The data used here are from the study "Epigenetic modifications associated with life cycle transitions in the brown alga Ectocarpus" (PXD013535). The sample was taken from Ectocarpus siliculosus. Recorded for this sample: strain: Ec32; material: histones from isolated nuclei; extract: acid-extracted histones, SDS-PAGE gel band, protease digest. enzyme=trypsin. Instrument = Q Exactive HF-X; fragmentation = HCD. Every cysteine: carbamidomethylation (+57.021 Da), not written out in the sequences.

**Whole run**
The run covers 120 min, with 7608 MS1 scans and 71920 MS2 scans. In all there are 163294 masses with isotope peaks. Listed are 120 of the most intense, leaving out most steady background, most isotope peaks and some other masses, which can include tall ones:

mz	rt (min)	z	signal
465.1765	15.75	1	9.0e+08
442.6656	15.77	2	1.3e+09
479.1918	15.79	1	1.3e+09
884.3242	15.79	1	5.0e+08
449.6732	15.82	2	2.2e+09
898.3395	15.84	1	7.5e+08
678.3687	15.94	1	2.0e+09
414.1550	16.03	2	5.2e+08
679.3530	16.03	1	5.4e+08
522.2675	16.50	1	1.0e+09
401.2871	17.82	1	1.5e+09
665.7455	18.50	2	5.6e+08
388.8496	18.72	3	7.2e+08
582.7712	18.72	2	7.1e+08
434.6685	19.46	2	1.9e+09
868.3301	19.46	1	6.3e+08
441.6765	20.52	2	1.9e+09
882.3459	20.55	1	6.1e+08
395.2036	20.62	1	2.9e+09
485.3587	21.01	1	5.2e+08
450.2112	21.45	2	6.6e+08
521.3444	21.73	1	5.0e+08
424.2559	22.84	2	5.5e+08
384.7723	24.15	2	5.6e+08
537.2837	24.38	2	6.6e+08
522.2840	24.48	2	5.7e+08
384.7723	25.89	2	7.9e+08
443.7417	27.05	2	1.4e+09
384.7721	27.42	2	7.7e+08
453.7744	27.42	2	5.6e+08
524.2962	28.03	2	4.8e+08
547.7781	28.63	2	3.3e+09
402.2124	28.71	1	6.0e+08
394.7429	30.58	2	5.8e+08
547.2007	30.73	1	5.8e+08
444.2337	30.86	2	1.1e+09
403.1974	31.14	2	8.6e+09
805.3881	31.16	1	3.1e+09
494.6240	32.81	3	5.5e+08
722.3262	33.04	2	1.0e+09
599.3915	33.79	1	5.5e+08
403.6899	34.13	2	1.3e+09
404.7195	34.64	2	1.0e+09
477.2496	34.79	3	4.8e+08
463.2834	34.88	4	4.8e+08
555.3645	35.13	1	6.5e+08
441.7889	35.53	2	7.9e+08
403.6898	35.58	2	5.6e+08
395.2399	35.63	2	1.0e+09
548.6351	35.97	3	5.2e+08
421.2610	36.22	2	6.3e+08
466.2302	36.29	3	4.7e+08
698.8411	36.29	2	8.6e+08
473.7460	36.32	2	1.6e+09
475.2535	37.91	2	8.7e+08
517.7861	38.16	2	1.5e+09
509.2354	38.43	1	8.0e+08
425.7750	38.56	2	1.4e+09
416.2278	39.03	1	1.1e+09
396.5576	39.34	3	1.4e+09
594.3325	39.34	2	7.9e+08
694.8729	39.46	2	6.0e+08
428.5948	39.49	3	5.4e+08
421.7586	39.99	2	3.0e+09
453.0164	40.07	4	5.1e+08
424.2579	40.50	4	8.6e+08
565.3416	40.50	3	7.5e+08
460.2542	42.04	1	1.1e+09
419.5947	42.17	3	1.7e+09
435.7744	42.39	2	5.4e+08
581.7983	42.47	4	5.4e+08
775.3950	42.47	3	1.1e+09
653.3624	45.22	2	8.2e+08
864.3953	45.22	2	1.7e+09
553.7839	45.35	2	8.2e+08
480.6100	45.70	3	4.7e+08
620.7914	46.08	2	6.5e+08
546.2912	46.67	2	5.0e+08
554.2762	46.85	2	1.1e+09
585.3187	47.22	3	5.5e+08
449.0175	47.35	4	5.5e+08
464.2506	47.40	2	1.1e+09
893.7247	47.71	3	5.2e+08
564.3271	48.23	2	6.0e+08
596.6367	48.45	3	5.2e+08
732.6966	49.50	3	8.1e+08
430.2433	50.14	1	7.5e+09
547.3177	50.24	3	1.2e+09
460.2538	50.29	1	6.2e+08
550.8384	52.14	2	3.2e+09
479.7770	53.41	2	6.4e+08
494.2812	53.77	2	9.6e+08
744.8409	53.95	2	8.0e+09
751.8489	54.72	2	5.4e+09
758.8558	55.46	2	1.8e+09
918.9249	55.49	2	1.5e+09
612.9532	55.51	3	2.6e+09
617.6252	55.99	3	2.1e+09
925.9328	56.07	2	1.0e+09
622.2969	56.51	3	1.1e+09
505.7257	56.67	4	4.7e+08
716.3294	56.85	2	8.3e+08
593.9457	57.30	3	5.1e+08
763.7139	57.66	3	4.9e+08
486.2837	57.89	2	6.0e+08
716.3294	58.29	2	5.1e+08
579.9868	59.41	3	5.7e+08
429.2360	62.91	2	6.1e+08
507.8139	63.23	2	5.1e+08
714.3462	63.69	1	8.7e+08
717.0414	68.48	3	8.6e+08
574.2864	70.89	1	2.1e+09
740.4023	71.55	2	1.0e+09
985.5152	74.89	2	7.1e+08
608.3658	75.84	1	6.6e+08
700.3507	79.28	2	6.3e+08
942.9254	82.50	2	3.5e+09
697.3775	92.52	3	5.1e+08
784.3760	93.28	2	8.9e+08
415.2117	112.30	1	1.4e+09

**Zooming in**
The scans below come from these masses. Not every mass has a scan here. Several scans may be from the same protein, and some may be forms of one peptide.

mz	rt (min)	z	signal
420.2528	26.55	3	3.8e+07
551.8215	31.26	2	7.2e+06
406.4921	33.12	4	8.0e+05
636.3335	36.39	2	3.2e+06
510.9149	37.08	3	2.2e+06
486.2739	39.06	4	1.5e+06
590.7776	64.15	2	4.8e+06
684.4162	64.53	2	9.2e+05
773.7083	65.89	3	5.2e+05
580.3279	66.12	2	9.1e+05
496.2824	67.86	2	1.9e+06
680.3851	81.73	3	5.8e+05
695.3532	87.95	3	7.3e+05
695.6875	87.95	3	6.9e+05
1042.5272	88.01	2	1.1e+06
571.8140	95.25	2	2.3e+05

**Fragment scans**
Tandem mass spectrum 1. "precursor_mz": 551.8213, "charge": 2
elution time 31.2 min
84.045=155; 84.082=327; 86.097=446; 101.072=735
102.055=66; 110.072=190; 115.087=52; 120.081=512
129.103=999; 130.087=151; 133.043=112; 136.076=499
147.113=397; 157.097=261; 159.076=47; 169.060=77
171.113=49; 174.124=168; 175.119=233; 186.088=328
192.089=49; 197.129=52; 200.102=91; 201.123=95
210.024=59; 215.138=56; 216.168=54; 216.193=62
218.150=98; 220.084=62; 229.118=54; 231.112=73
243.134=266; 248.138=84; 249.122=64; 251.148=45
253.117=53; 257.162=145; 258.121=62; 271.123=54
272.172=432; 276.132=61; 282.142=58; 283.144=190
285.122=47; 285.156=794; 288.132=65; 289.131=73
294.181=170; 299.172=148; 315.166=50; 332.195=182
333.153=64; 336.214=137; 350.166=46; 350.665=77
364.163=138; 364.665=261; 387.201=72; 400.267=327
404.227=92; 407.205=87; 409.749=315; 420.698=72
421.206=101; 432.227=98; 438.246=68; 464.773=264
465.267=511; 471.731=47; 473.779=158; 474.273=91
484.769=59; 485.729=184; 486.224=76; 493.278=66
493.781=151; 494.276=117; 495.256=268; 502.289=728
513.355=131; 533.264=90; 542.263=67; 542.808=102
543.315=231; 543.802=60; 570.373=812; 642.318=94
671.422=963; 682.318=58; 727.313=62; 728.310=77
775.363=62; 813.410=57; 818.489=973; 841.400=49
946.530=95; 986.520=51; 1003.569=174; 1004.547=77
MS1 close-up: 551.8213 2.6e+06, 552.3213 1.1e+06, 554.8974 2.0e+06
Sequences that fit:
1. VGQFTGIKPR	0.99
Annotation: 175.119: y1, 272.172: y2, 400.267: y3, 513.355: y4, 570.373: y5, 671.422: y6, 336.214: y6^2, 818.489: y7, 409.749: y7^2, 473.779: y8^2, 1003.569: y9, 502.289: y9^2, 157.097: b2, 285.156: b3, 432.227: b4, 465.267: y8-NH3^2, 493.278: y9-H2O^2, 493.781: y9-NH3^2, 129.103: a2, 257.162: a3, 404.227: a4, 543.315: parent-NH3^2, 159.076: internal TG, 171.113: internal GI, 186.088: internal GQ, 231.112: internal FT-H2O, 248.138: internal QF-CO, 249.122: internal FT, 276.132: internal QF, 84.045: Q-NH3 immonium, 84.082: K-NH3 immonium, 86.097: L/I immonium, 101.072: Q immonium, 120.081: F immonium

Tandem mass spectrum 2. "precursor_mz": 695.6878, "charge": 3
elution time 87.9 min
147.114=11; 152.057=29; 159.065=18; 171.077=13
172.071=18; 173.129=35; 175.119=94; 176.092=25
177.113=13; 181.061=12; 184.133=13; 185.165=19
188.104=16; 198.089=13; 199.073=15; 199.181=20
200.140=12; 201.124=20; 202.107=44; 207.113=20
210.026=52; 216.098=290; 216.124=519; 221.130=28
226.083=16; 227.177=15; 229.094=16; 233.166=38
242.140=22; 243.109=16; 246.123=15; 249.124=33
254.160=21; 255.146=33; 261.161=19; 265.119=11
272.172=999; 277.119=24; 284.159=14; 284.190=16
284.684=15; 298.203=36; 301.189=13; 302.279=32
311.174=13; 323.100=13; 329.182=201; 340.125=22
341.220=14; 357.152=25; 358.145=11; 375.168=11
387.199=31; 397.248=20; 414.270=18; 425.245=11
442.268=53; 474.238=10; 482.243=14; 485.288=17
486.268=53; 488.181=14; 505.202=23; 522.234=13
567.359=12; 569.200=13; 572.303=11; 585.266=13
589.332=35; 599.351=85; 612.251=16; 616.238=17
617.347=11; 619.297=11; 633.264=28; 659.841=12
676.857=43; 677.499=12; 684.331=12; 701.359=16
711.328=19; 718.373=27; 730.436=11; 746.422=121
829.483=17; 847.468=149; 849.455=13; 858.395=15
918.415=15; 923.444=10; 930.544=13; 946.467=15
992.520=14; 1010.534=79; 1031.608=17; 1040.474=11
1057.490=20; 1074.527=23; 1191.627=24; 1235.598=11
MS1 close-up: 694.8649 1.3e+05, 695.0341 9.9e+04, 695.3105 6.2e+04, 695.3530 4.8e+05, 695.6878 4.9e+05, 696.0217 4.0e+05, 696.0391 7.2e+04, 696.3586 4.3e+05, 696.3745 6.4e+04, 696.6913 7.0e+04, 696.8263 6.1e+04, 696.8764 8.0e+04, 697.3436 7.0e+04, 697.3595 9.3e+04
Sequences that fit:
1. TNLLFENNQYTFLVDPR with an M+1 precursor	0.99
Annotation: 175.119: y1, 272.172: y2, 387.199: y3, 486.268: y4, 599.351: y5, 746.422: y6, 847.468: y7, 1010.534: y8, 216.098: b2, 329.182: b3, 442.268: b4, 589.332: b5, 718.373: b6, 946.467: b8, 1074.527: b9, 254.160: y2-H2O, 255.146: y2-NH3, 992.520: y8-H2O, 1235.598: y10-NH3, 198.089: b2-H2O, 199.073: b2-NH3, 311.174: b3-H2O, 425.245: b4-NH3, 572.303: b5-NH3, 1057.490: b9-NH3, 188.104: a2, 301.189: a3, 414.270: a4, 199.181: internal LL-CO, 221.130: internal TF-CO, 227.177: internal LL, 229.094: internal NN, 233.166: internal LF-CO, 243.109: internal NQ, 249.124: internal TF, 261.161: internal LF, 265.119: internal YT, 277.119: internal FE, 341.220: internal NLL, 357.152: internal NNQ, 505.202: internal FENN

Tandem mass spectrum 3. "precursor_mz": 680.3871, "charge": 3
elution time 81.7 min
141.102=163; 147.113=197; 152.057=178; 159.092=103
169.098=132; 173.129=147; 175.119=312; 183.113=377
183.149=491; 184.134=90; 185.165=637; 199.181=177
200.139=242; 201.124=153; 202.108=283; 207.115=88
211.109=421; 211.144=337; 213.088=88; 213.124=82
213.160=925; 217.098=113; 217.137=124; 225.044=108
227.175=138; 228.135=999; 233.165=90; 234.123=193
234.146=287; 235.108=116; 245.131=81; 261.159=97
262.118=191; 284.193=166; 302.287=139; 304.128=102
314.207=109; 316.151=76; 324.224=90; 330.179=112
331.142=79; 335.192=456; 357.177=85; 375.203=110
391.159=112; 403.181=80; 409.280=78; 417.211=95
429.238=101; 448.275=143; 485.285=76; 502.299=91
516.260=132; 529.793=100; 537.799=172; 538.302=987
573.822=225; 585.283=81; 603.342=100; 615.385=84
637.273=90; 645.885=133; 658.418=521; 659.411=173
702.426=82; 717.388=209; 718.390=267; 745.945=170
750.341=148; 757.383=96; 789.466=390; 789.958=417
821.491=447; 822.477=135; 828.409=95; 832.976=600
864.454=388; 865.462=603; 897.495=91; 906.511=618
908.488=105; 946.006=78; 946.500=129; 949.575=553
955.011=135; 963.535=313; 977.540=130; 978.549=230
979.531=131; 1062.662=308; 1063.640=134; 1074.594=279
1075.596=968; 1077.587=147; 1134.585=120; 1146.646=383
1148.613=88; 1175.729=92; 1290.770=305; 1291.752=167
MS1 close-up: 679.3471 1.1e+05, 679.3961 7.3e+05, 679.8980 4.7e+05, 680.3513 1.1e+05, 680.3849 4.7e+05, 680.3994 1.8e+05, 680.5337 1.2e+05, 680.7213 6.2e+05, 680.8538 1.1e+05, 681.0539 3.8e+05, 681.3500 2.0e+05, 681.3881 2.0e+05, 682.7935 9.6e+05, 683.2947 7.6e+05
Sequences that fit:
1. INFSSSIDLIKYPLITSK	0.99
Annotation: 147.113: y1, 234.146: y2, 335.192: y3, 448.275: y4, 658.418: y6, 821.491: y7, 949.575: y8, 1062.662: y9, 1175.729: y10, 1290.770: y11, 645.885: y11^2, 702.426: y12^2, 745.945: y13^2, 789.466: y14^2, 832.976: y15^2, 906.511: y16^2, 963.535: y17^2, 228.135: b2, 375.203: b3, 159.092: y3-H2O^2, 897.495: y16-H2O^2, 955.011: y17-NH3^2, 211.109: b2-NH3, 200.139: a2, 316.151: internal SID, 403.181: internal SSID
Another precursor seems to contribute: VLAPLFNTLVDR (2+), giving 175.119: y1, 213.160: b2, 502.299: y4, 603.342: y5, 717.388: y6, 864.454: y7, 977.540: y8, 1074.594: y9

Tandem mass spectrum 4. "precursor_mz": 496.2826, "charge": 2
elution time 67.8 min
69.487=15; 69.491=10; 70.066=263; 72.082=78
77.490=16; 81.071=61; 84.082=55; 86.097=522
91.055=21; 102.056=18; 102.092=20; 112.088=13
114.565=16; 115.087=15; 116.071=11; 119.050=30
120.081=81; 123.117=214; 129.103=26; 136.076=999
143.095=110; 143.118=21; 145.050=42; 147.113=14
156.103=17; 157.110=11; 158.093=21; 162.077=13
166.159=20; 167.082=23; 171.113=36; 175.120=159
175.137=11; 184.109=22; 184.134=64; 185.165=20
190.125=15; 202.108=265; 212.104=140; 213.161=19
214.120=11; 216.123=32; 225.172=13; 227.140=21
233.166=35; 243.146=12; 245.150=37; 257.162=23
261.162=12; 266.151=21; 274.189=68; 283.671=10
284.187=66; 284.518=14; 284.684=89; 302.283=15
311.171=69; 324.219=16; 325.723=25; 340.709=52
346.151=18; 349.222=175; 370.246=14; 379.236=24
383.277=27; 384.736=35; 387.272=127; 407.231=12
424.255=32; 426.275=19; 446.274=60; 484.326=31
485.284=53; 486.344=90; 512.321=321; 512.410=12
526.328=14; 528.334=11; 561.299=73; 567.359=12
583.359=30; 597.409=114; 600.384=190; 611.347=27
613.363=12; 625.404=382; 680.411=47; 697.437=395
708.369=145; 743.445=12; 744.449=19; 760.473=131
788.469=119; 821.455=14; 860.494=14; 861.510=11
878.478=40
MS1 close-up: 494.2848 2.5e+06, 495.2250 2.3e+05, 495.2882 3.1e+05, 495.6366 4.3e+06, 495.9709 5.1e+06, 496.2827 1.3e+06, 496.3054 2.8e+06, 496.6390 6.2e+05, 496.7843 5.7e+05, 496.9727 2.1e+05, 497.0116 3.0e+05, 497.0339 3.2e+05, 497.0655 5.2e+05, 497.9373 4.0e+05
Sequences that fit:
1. LGIFDSALR	0.99
Annotation: 175.120: y1, 446.274: y4, 561.299: y5, 708.369: y6, 821.455: y7, 878.478: y8, 171.113: b2, 157.110: y1-H2O, 158.093: y1-NH3, 143.118: a2, 86.097: L/I immonium, 112.088: R-NH3 immonium, 120.081: F immonium
Another precursor seems to contribute: RLLELYPNVLVR (3+), giving 274.189: y2, 383.277: b3, 387.272: y3, 486.344: y4, 512.321: b4, 600.384: y5, 625.404: b5, 697.437: y6, 788.469: b6

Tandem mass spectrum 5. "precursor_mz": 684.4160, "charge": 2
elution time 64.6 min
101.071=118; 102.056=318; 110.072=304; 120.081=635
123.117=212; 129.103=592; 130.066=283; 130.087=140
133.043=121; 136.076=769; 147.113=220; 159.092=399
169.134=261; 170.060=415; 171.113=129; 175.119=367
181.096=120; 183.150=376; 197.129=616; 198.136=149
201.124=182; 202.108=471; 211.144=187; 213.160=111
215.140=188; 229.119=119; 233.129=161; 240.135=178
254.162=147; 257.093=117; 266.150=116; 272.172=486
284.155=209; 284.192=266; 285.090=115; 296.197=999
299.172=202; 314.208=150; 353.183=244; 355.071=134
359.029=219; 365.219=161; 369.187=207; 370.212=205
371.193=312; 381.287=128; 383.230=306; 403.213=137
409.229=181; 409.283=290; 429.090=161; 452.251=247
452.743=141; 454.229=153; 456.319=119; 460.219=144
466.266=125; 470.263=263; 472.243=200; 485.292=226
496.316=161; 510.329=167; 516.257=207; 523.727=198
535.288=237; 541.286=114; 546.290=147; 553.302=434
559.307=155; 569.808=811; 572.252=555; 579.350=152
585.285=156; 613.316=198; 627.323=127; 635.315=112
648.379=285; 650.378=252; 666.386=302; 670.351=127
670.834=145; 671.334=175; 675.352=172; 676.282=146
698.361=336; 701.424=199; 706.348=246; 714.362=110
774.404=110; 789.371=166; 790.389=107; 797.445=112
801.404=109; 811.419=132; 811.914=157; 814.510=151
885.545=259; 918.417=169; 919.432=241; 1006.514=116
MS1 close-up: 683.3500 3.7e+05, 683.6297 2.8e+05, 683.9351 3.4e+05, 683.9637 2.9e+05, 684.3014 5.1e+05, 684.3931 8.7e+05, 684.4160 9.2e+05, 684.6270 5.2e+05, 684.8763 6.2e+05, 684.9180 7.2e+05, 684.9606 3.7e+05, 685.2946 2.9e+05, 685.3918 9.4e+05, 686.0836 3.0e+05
Sequences that fit:
1. LANALALGTSPIVK	0.90
Annotation: 147.113: y1, 456.319: y4, 701.424: y7, 814.510: y8, 885.545: y9, 299.172: b3, 370.212: b4, 129.103: y1-H2O, 130.087: y1-NH3, 353.183: b4-NH3, 466.266: b5-NH3

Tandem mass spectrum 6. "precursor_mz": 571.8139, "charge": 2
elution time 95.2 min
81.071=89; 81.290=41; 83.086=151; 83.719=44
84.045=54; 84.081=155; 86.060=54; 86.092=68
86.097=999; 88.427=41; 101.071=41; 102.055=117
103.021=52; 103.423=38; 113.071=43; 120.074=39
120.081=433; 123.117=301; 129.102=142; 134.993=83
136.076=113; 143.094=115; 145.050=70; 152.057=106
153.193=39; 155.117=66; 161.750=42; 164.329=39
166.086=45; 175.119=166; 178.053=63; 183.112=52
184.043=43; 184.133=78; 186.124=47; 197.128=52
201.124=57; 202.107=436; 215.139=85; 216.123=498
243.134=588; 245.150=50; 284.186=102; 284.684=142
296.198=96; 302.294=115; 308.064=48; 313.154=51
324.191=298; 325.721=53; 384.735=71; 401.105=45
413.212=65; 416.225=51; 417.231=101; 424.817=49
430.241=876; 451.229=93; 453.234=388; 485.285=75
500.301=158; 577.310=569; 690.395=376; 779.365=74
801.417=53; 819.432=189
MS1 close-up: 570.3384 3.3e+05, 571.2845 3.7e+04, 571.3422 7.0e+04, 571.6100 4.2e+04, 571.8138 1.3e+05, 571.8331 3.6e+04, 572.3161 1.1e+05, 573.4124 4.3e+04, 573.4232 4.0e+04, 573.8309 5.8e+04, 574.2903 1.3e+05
Sequences that fit:
1. (-17.03)-QVLELFPSAR	0.99
Annotation: 175.119: y1, 430.241: y4, 577.310: y5, 690.395: y6, 819.432: y7, 324.191: b3, 453.234: b4, 413.212: y4-NH3, 801.417: y7-H2O, 84.045: a1, 183.112: a2, 296.198: a3, 215.139: internal LE-CO, 243.134: internal LE, 86.097: L/I immonium, 101.071: Q immonium, 102.055: E immonium, 120.081: F immonium

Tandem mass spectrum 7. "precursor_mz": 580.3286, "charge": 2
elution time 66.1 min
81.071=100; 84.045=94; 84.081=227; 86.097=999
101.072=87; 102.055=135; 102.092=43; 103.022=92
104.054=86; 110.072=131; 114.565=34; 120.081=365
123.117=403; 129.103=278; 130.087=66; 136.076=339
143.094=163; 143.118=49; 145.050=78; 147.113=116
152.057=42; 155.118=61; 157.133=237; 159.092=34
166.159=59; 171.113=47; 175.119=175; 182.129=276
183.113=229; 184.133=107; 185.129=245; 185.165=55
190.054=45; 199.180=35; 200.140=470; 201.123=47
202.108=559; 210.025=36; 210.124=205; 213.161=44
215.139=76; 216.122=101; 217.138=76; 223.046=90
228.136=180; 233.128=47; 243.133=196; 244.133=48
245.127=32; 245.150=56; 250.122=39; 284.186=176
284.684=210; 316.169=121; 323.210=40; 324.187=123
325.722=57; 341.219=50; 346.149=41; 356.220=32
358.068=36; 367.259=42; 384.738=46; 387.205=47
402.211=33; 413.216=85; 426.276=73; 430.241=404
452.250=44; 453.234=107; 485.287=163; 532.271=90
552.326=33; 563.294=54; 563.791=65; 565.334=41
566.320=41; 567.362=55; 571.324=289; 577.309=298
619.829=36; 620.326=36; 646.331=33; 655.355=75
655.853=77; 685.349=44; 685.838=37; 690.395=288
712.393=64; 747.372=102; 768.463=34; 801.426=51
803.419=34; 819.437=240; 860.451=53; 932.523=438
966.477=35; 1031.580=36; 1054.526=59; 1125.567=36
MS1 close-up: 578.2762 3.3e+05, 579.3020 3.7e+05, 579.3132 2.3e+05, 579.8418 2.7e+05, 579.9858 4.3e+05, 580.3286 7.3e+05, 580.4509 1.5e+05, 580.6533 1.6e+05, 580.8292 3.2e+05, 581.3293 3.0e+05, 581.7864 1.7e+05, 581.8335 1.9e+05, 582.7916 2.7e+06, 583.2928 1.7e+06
Relative to scan 6, the neutral mass is about 17.03 Da heavier. The peaks in common include scan 6's y1, y4, y5, y6 and y7. Shifted by that mass: that scan's b3 to 341.219.
Sequences that fit:
1. QVLELFPSAR	0.99
Annotation: 175.119: y1, 430.241: y4, 577.309: y5, 690.395: y6, 819.437: y7, 932.523: y8, 228.136: b2, 341.219: b3, 413.216: y4-NH3, 801.426: y7-H2O, 210.124: b2-H2O, 323.210: b3-H2O, 452.250: b4-H2O, 453.234: b4-NH3, 565.334: b5-H2O, 566.320: b5-NH3, 101.072: a1, 200.140: a2, 571.324: parent-H2O^2, 185.165: internal VL-CO, 213.161: internal VL, 215.139: internal LE-CO, 243.133: internal LE, 245.127: internal FP, 356.220: internal LEL, 84.045: E-H2O immonium, 86.097: L/I immonium, 102.055: E immonium, 120.081: F immonium

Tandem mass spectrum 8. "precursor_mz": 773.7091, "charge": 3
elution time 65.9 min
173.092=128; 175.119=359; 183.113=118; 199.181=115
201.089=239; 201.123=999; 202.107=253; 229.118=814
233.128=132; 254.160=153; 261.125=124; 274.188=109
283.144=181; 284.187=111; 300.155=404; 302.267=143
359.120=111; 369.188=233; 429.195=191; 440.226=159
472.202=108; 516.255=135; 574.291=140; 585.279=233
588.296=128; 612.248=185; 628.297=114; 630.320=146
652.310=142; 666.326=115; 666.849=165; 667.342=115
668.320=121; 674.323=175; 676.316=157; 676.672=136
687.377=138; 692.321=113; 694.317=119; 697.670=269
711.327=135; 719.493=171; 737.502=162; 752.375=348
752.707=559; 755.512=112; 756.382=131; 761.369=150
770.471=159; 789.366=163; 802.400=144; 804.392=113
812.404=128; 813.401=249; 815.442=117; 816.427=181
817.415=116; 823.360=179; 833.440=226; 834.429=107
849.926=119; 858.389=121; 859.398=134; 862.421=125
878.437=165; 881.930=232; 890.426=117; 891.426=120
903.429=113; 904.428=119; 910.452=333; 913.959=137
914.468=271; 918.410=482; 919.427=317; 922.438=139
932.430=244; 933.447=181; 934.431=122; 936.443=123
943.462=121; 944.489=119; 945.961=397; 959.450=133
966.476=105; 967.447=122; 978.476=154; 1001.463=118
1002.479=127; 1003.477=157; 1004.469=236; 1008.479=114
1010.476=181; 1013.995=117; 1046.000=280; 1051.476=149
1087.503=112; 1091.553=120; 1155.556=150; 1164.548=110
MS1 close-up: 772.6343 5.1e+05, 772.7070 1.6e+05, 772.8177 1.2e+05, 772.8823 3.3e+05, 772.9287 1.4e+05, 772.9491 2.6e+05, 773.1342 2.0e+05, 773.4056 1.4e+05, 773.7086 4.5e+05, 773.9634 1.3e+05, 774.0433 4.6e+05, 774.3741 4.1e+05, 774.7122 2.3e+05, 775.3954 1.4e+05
Sequences that fit:
1. DLAEAGHEVEIFEARPFM(+15.99)GGK	0.99
Annotation: 652.310: y6, 440.226: y8^2, 1008.479: y9, 1155.556: y10, 813.401: y14^2, 881.930: y15^2, 910.452: y16^2, 945.961: y17^2, 1010.476: y18^2, 1046.000: y19^2, 697.670: y19^3, 229.118: b2, 300.155: b3, 429.195: b4, 694.317: b7, 823.360: b8, 922.438: b9, 1051.476: b10, 1164.548: b11, 862.421: y8-NH3, 944.489: y9-CH4SO, 804.392: y14-H2O^2, 849.926: y15-CH4SO^2, 878.437: y16-CH4SO^2, 913.959: y17-CH4SO^2, 978.476: y18-CH4SO^2, 1001.463: y18-H2O^2, 1013.995: y19-CH4SO^2, 676.316: b7-H2O, 904.428: b9-H2O, 201.123: a2, 752.375: parent-CH4SO^3, 752.707: parent-CH4SO^3 13C, 914.468: y17-CH4SO^2 13C

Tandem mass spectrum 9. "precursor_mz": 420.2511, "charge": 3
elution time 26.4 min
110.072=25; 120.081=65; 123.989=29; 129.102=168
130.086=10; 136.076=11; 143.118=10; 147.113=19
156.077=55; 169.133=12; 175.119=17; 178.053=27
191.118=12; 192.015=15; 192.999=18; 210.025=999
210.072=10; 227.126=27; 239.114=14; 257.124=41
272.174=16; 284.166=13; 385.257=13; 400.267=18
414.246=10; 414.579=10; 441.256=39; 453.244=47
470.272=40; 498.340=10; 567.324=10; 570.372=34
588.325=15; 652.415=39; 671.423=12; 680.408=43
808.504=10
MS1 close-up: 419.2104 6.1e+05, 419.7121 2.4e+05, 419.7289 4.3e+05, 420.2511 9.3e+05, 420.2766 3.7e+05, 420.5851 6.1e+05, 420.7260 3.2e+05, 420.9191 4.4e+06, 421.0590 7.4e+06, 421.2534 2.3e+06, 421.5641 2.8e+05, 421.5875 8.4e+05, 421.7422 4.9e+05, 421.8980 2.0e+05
Compared with scan 1, the neutral mass is about 156.10 Da heavier. Recurring here: scan 1's y1, y2, y3, y5 and y6. Shifted by that mass: that scan's b3 to 441.256 (b4 here), b4 to 588.325 (b5 here).
Sequences that fit:
1. RVGQFTGIKPR	0.90
Annotation: 175.119: y1, 272.174: y2, 400.267: y3, 570.372: y5, 671.423: y6, 441.256: b4, 588.325: b5, 120.081: b2-NH3^2, 414.246: parent-H2O^3, 414.579: parent-NH3^3
Another precursor seems to contribute: IRAEPLKPVTH (3+), giving 156.077: y1, 257.124: y2, 453.244: y4, 470.272: b4, 567.324: b5, 680.408: b6, 808.504: b7

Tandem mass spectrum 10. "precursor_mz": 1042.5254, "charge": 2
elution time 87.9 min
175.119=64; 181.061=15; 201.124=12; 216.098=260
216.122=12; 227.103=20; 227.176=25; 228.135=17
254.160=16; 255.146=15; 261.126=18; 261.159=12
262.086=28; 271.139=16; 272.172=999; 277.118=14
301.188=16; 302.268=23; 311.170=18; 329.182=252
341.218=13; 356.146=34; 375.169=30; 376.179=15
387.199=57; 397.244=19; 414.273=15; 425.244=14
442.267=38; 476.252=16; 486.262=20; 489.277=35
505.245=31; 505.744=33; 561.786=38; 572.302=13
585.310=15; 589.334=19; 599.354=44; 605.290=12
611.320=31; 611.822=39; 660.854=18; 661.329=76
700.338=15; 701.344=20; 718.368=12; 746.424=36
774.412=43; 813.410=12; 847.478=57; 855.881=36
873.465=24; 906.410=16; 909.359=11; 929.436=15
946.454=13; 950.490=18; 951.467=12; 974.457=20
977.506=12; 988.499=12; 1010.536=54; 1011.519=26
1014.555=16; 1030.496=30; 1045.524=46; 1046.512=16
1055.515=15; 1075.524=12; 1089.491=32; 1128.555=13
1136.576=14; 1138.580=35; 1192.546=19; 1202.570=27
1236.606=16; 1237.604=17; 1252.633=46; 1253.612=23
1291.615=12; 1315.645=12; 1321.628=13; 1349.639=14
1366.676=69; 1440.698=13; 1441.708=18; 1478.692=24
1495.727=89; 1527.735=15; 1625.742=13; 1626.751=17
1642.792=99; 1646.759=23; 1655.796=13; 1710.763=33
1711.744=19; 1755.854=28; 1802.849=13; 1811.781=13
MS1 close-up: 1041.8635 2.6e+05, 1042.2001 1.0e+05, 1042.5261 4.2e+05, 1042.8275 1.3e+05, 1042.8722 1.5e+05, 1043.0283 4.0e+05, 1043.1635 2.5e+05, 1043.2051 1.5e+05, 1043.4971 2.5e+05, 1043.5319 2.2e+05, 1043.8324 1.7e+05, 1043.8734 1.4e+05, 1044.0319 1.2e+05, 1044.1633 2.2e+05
Sequences that fit:
1. TNLLFENNQYTFLVDPR	0.99
Annotation: 175.119: y1, 272.172: y2, 387.199: y3, 486.262: y4, 599.354: y5, 746.424: y6, 847.478: y7, 1010.536: y8, 1138.580: y9, 1252.633: y10, 1366.676: y11, 1495.727: y12, 1642.792: y13, 1755.854: y14, 216.098: b2, 329.182: b3, 442.267: b4, 589.334: b5, 718.368: b6, 946.454: b8, 1237.604: b10, 254.160: y2-H2O, 255.146: y2-NH3, 1349.639: y11-NH3, 1478.692: y12-NH3, 1625.742: y13-NH3, 311.170: b3-H2O, 425.244: b4-NH3, 572.302: b5-NH3, 701.344: b6-NH3, 929.436: b8-NH3, 1321.628: b11-NH3, 301.188: a3, 414.273: a4, 227.176: internal LL, 228.135: internal NL, 261.159: internal LF, 277.118: internal FE, 341.218: internal NLL, 1626.751: y13-NH3 13C

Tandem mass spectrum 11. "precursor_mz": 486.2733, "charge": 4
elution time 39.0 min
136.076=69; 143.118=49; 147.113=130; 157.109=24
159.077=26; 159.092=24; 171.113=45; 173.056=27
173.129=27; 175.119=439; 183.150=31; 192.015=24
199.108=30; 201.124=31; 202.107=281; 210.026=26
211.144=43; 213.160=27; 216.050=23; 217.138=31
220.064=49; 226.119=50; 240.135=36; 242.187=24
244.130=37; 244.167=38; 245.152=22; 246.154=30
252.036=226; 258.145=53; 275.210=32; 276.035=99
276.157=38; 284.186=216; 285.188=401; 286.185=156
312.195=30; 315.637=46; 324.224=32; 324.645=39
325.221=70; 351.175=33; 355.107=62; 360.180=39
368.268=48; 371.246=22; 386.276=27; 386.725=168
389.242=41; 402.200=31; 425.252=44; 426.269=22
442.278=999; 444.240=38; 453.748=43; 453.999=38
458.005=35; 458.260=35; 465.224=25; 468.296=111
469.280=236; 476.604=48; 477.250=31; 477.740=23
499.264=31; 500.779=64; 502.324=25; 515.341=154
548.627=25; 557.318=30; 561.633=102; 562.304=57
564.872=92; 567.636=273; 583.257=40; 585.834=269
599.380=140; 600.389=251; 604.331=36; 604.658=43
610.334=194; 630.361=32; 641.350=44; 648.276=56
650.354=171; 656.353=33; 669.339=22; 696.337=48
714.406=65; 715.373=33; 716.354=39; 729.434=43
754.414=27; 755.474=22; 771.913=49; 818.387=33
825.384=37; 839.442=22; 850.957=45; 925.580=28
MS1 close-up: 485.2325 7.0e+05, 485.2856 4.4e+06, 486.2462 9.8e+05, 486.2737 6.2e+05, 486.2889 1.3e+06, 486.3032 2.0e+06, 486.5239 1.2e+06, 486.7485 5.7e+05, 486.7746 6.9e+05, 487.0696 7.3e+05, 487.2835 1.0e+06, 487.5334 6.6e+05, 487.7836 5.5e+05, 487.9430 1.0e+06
Sequences that fit:
1. IKGTDKEGLLDVNRIDR	0.99
Annotation: 175.119: y1, 386.725: y6^2, 444.240: y7^2, 500.779: y8^2, 557.318: y9^2, 585.834: y10^2, 650.354: y11^2, 714.406: y12^2, 476.604: y12^3, 771.913: y13^2, 548.627: y14^3, 850.957: y15^2, 567.636: y15^3, 610.334: y16^3, 458.005: y16^4, 242.187: b2, 258.145: b5^2, 157.109: y1-H2O, 656.353: y5-NH3, 641.350: y11-H2O^2, 754.414: b7-H2O, 402.200: internal KGTD, 499.264: internal NRID, 458.260: y16^4 13C

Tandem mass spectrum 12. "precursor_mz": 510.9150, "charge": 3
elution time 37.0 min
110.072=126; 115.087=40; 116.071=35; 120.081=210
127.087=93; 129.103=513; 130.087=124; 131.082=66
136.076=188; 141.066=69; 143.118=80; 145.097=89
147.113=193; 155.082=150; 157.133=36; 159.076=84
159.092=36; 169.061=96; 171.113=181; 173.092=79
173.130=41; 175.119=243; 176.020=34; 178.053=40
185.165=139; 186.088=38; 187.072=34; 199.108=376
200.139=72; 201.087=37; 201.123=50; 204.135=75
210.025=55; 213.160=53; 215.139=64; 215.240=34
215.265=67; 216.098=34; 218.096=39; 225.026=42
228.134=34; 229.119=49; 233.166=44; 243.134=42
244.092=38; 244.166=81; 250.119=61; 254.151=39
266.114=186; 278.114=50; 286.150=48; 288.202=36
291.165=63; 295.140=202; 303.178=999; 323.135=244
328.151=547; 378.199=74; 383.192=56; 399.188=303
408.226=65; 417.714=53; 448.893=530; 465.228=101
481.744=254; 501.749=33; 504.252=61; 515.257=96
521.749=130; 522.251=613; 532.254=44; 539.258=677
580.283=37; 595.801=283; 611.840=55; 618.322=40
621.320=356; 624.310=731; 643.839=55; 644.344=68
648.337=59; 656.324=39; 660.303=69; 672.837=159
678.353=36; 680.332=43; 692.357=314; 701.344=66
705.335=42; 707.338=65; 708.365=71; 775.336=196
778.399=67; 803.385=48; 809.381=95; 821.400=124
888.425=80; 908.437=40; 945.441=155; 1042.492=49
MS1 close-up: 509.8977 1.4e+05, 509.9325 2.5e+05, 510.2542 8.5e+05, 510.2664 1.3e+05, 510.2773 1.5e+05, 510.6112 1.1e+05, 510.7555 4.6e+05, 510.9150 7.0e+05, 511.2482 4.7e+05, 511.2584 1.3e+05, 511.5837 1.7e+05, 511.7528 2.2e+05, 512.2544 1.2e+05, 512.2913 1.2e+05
Sequences that fit:
1. EGPGLDQYRPDQR	0.99
Annotation: 175.119: y1, 303.178: y2, 515.257: y4, 417.714: y6^2, 481.744: y7^2, 539.258: y8^2, 595.801: y9^2, 624.310: y10^2, 672.837: y11^2, 448.893: y11^3, 701.344: y12^2, 187.072: b2, 286.150: y2-NH3, 169.061: b2-H2O, 266.114: b3-H2O, 323.135: b4-H2O, 159.076: a2, 383.192: internal PGLD, 532.254: internal YRPD, 136.076: Y immonium

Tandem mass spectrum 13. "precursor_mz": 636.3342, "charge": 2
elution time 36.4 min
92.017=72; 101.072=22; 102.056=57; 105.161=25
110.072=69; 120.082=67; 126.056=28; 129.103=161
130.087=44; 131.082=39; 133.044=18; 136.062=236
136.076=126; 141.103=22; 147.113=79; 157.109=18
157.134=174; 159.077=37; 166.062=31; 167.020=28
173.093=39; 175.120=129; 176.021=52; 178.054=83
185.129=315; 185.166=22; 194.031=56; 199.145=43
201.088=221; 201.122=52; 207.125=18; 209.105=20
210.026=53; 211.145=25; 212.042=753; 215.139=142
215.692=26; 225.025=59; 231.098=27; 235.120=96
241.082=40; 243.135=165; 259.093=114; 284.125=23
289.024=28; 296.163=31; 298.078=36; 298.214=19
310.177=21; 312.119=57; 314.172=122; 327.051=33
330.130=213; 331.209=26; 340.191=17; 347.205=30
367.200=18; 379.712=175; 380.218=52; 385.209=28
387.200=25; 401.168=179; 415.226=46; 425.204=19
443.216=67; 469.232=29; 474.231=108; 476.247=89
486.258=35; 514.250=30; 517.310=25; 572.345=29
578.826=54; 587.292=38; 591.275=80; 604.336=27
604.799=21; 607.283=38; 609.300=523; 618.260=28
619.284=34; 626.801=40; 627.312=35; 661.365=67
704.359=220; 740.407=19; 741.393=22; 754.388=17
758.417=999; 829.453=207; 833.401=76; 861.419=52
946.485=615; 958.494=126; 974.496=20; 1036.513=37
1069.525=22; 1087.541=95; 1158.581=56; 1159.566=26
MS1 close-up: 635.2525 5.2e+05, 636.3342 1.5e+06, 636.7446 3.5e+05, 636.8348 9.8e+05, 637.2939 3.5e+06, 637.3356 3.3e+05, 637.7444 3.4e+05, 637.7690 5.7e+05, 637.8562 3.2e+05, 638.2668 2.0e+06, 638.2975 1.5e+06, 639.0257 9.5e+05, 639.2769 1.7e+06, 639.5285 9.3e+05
Sequences that fit:
1. IAEEAPGSSVGVR	0.99
Annotation: 175.120: y1, 331.209: y3, 517.310: y5, 604.336: y6, 661.365: y7, 758.417: y8, 379.712: y8^2, 829.453: y9, 415.226: y9^2, 958.494: y10, 1087.541: y11, 1158.581: y12, 185.129: b2, 314.172: b3, 443.216: b4, 514.250: b5, 157.109: y1-H2O, 740.407: y8-H2O, 741.393: y8-NH3, 1069.525: y11-H2O, 296.163: b3-H2O, 425.204: b4-H2O, 157.134: a2, 486.258: a5, 312.119: internal AEE-H2O, 330.130: internal AEE, 401.168: internal AEEA, 102.056: E immonium

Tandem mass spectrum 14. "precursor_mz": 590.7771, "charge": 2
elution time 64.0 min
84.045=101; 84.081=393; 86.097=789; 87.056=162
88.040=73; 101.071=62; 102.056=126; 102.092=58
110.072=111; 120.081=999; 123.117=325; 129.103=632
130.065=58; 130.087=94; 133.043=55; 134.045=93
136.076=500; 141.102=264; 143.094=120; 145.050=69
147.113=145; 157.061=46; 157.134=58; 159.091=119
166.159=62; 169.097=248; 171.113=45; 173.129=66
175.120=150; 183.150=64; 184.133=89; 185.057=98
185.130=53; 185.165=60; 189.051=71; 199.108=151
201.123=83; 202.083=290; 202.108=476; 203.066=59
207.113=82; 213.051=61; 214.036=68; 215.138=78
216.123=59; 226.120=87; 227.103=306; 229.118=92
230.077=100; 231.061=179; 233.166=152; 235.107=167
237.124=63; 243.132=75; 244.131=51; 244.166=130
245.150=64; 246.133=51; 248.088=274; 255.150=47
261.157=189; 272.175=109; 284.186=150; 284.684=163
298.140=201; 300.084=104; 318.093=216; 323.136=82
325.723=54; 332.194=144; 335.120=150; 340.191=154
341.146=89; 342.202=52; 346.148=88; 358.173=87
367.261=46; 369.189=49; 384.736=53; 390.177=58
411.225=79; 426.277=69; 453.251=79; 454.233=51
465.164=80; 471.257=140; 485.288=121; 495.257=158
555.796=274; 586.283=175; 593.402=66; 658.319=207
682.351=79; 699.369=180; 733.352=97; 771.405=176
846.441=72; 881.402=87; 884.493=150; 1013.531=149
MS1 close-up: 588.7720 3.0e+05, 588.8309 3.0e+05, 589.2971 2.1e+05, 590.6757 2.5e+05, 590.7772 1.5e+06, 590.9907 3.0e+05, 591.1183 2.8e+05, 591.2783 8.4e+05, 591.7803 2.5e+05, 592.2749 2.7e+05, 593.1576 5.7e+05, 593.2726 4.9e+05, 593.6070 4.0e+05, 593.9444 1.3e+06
Sequences that fit:
1. DNKIDLFSND	0.99
Annotation: 134.045: y1, 248.088: y2, 335.120: y3, 230.077: b2, 358.173: b3, 471.257: b4, 586.283: b5, 699.369: b6, 846.441: b7, 231.061: y2-NH3, 318.093: y3-NH3, 465.164: y4-NH3, 213.051: b2-NH3, 341.146: b3-NH3, 453.251: b4-H2O, 454.233: b4-NH3, 88.040: a1, 202.083: a2, 342.202: internal IDL, 84.081: K-NH3 immonium, 86.097: L/I immonium, 87.056: N immonium, 120.081: F immonium

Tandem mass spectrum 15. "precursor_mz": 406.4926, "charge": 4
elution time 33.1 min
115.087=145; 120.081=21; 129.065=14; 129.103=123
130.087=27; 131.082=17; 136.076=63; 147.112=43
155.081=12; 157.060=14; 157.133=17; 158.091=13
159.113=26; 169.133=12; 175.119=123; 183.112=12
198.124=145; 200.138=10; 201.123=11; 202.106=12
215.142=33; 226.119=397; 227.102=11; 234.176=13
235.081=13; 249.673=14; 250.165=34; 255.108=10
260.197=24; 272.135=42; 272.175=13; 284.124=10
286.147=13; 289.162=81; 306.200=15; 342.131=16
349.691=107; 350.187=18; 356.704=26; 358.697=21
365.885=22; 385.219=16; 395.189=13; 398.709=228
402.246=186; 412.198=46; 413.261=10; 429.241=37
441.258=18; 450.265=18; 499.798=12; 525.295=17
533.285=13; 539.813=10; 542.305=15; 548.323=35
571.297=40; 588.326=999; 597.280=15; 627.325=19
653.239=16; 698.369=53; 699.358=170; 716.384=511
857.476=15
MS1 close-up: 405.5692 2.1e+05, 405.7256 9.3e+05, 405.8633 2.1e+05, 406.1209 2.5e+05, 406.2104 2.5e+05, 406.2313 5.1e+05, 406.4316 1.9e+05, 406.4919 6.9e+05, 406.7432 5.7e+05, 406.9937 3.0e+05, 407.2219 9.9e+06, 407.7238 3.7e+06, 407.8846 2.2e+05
Sequences that fit:
1. KGPEIKLPEDQKLK	0.90
Annotation: 147.112: y1, 260.197: y2, 857.476: y7, 429.241: y7^2, 525.295: b5, 129.103: y1-H2O, 130.087: y1-NH3, 250.165: y4-NH3^2, 395.189: b4-NH3

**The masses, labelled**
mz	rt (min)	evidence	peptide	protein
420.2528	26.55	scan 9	RVGQFTGIKPR	rpl23
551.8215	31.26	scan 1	VGQFTGIKPR	rpl23
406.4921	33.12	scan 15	KGPEIKLPEDQKLK	ZDS
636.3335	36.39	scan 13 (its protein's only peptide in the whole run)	IAEEAPGSSVGVR	Orn/DAP/Arg decarboxylase 2 C-terminal domain-containing protein (D7FY10) (rests on one peptide)
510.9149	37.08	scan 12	EGPGLDQYRPDQR	ZDS
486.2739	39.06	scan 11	IKGTDKEGLLDVNRIDR	ZDS
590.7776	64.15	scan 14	DNKIDLFSND	rpl23
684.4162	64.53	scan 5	LANALALGTSPIVK	ZDS
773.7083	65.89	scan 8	DLAEAGHEVEIFEARPFM(+15.99)GGK	ZDS
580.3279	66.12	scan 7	QVLELFPSAR	ZDS
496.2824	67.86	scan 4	LGIFDSALR	ZDS
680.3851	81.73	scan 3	INFSSSIDLIKYPLITSK	rpl23
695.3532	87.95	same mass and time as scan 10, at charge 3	TNLLFENNQYTFLVDPR	rpl23
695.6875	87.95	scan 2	TNLLFENNQYTFLVDPR with an M+1 precursor	rpl23
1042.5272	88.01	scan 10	TNLLFENNQYTFLVDPR	rpl23
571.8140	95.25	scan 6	(-17.03)-QVLELFPSAR	ZDS

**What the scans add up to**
- Scans 1, 2, 3, 9, 10 and 14: 5 peptides of Large ribosomal subunit protein uL23c (rpl23, D1J750). These scans cover residues 4-38, 70-80 and 91-100 of its 100 residues.
- Scans 4, 5, 6, 7, 8, 11, 12 and 15: 7 peptides of Zeta-carotene desaturase, chloroplastic/chromoplastic (ZDS, D8LJ40). These scans cover residues 64-80, 83-96, 112-132, 165-173, 220-233, 506-515 and 534-546 of its 600 residues.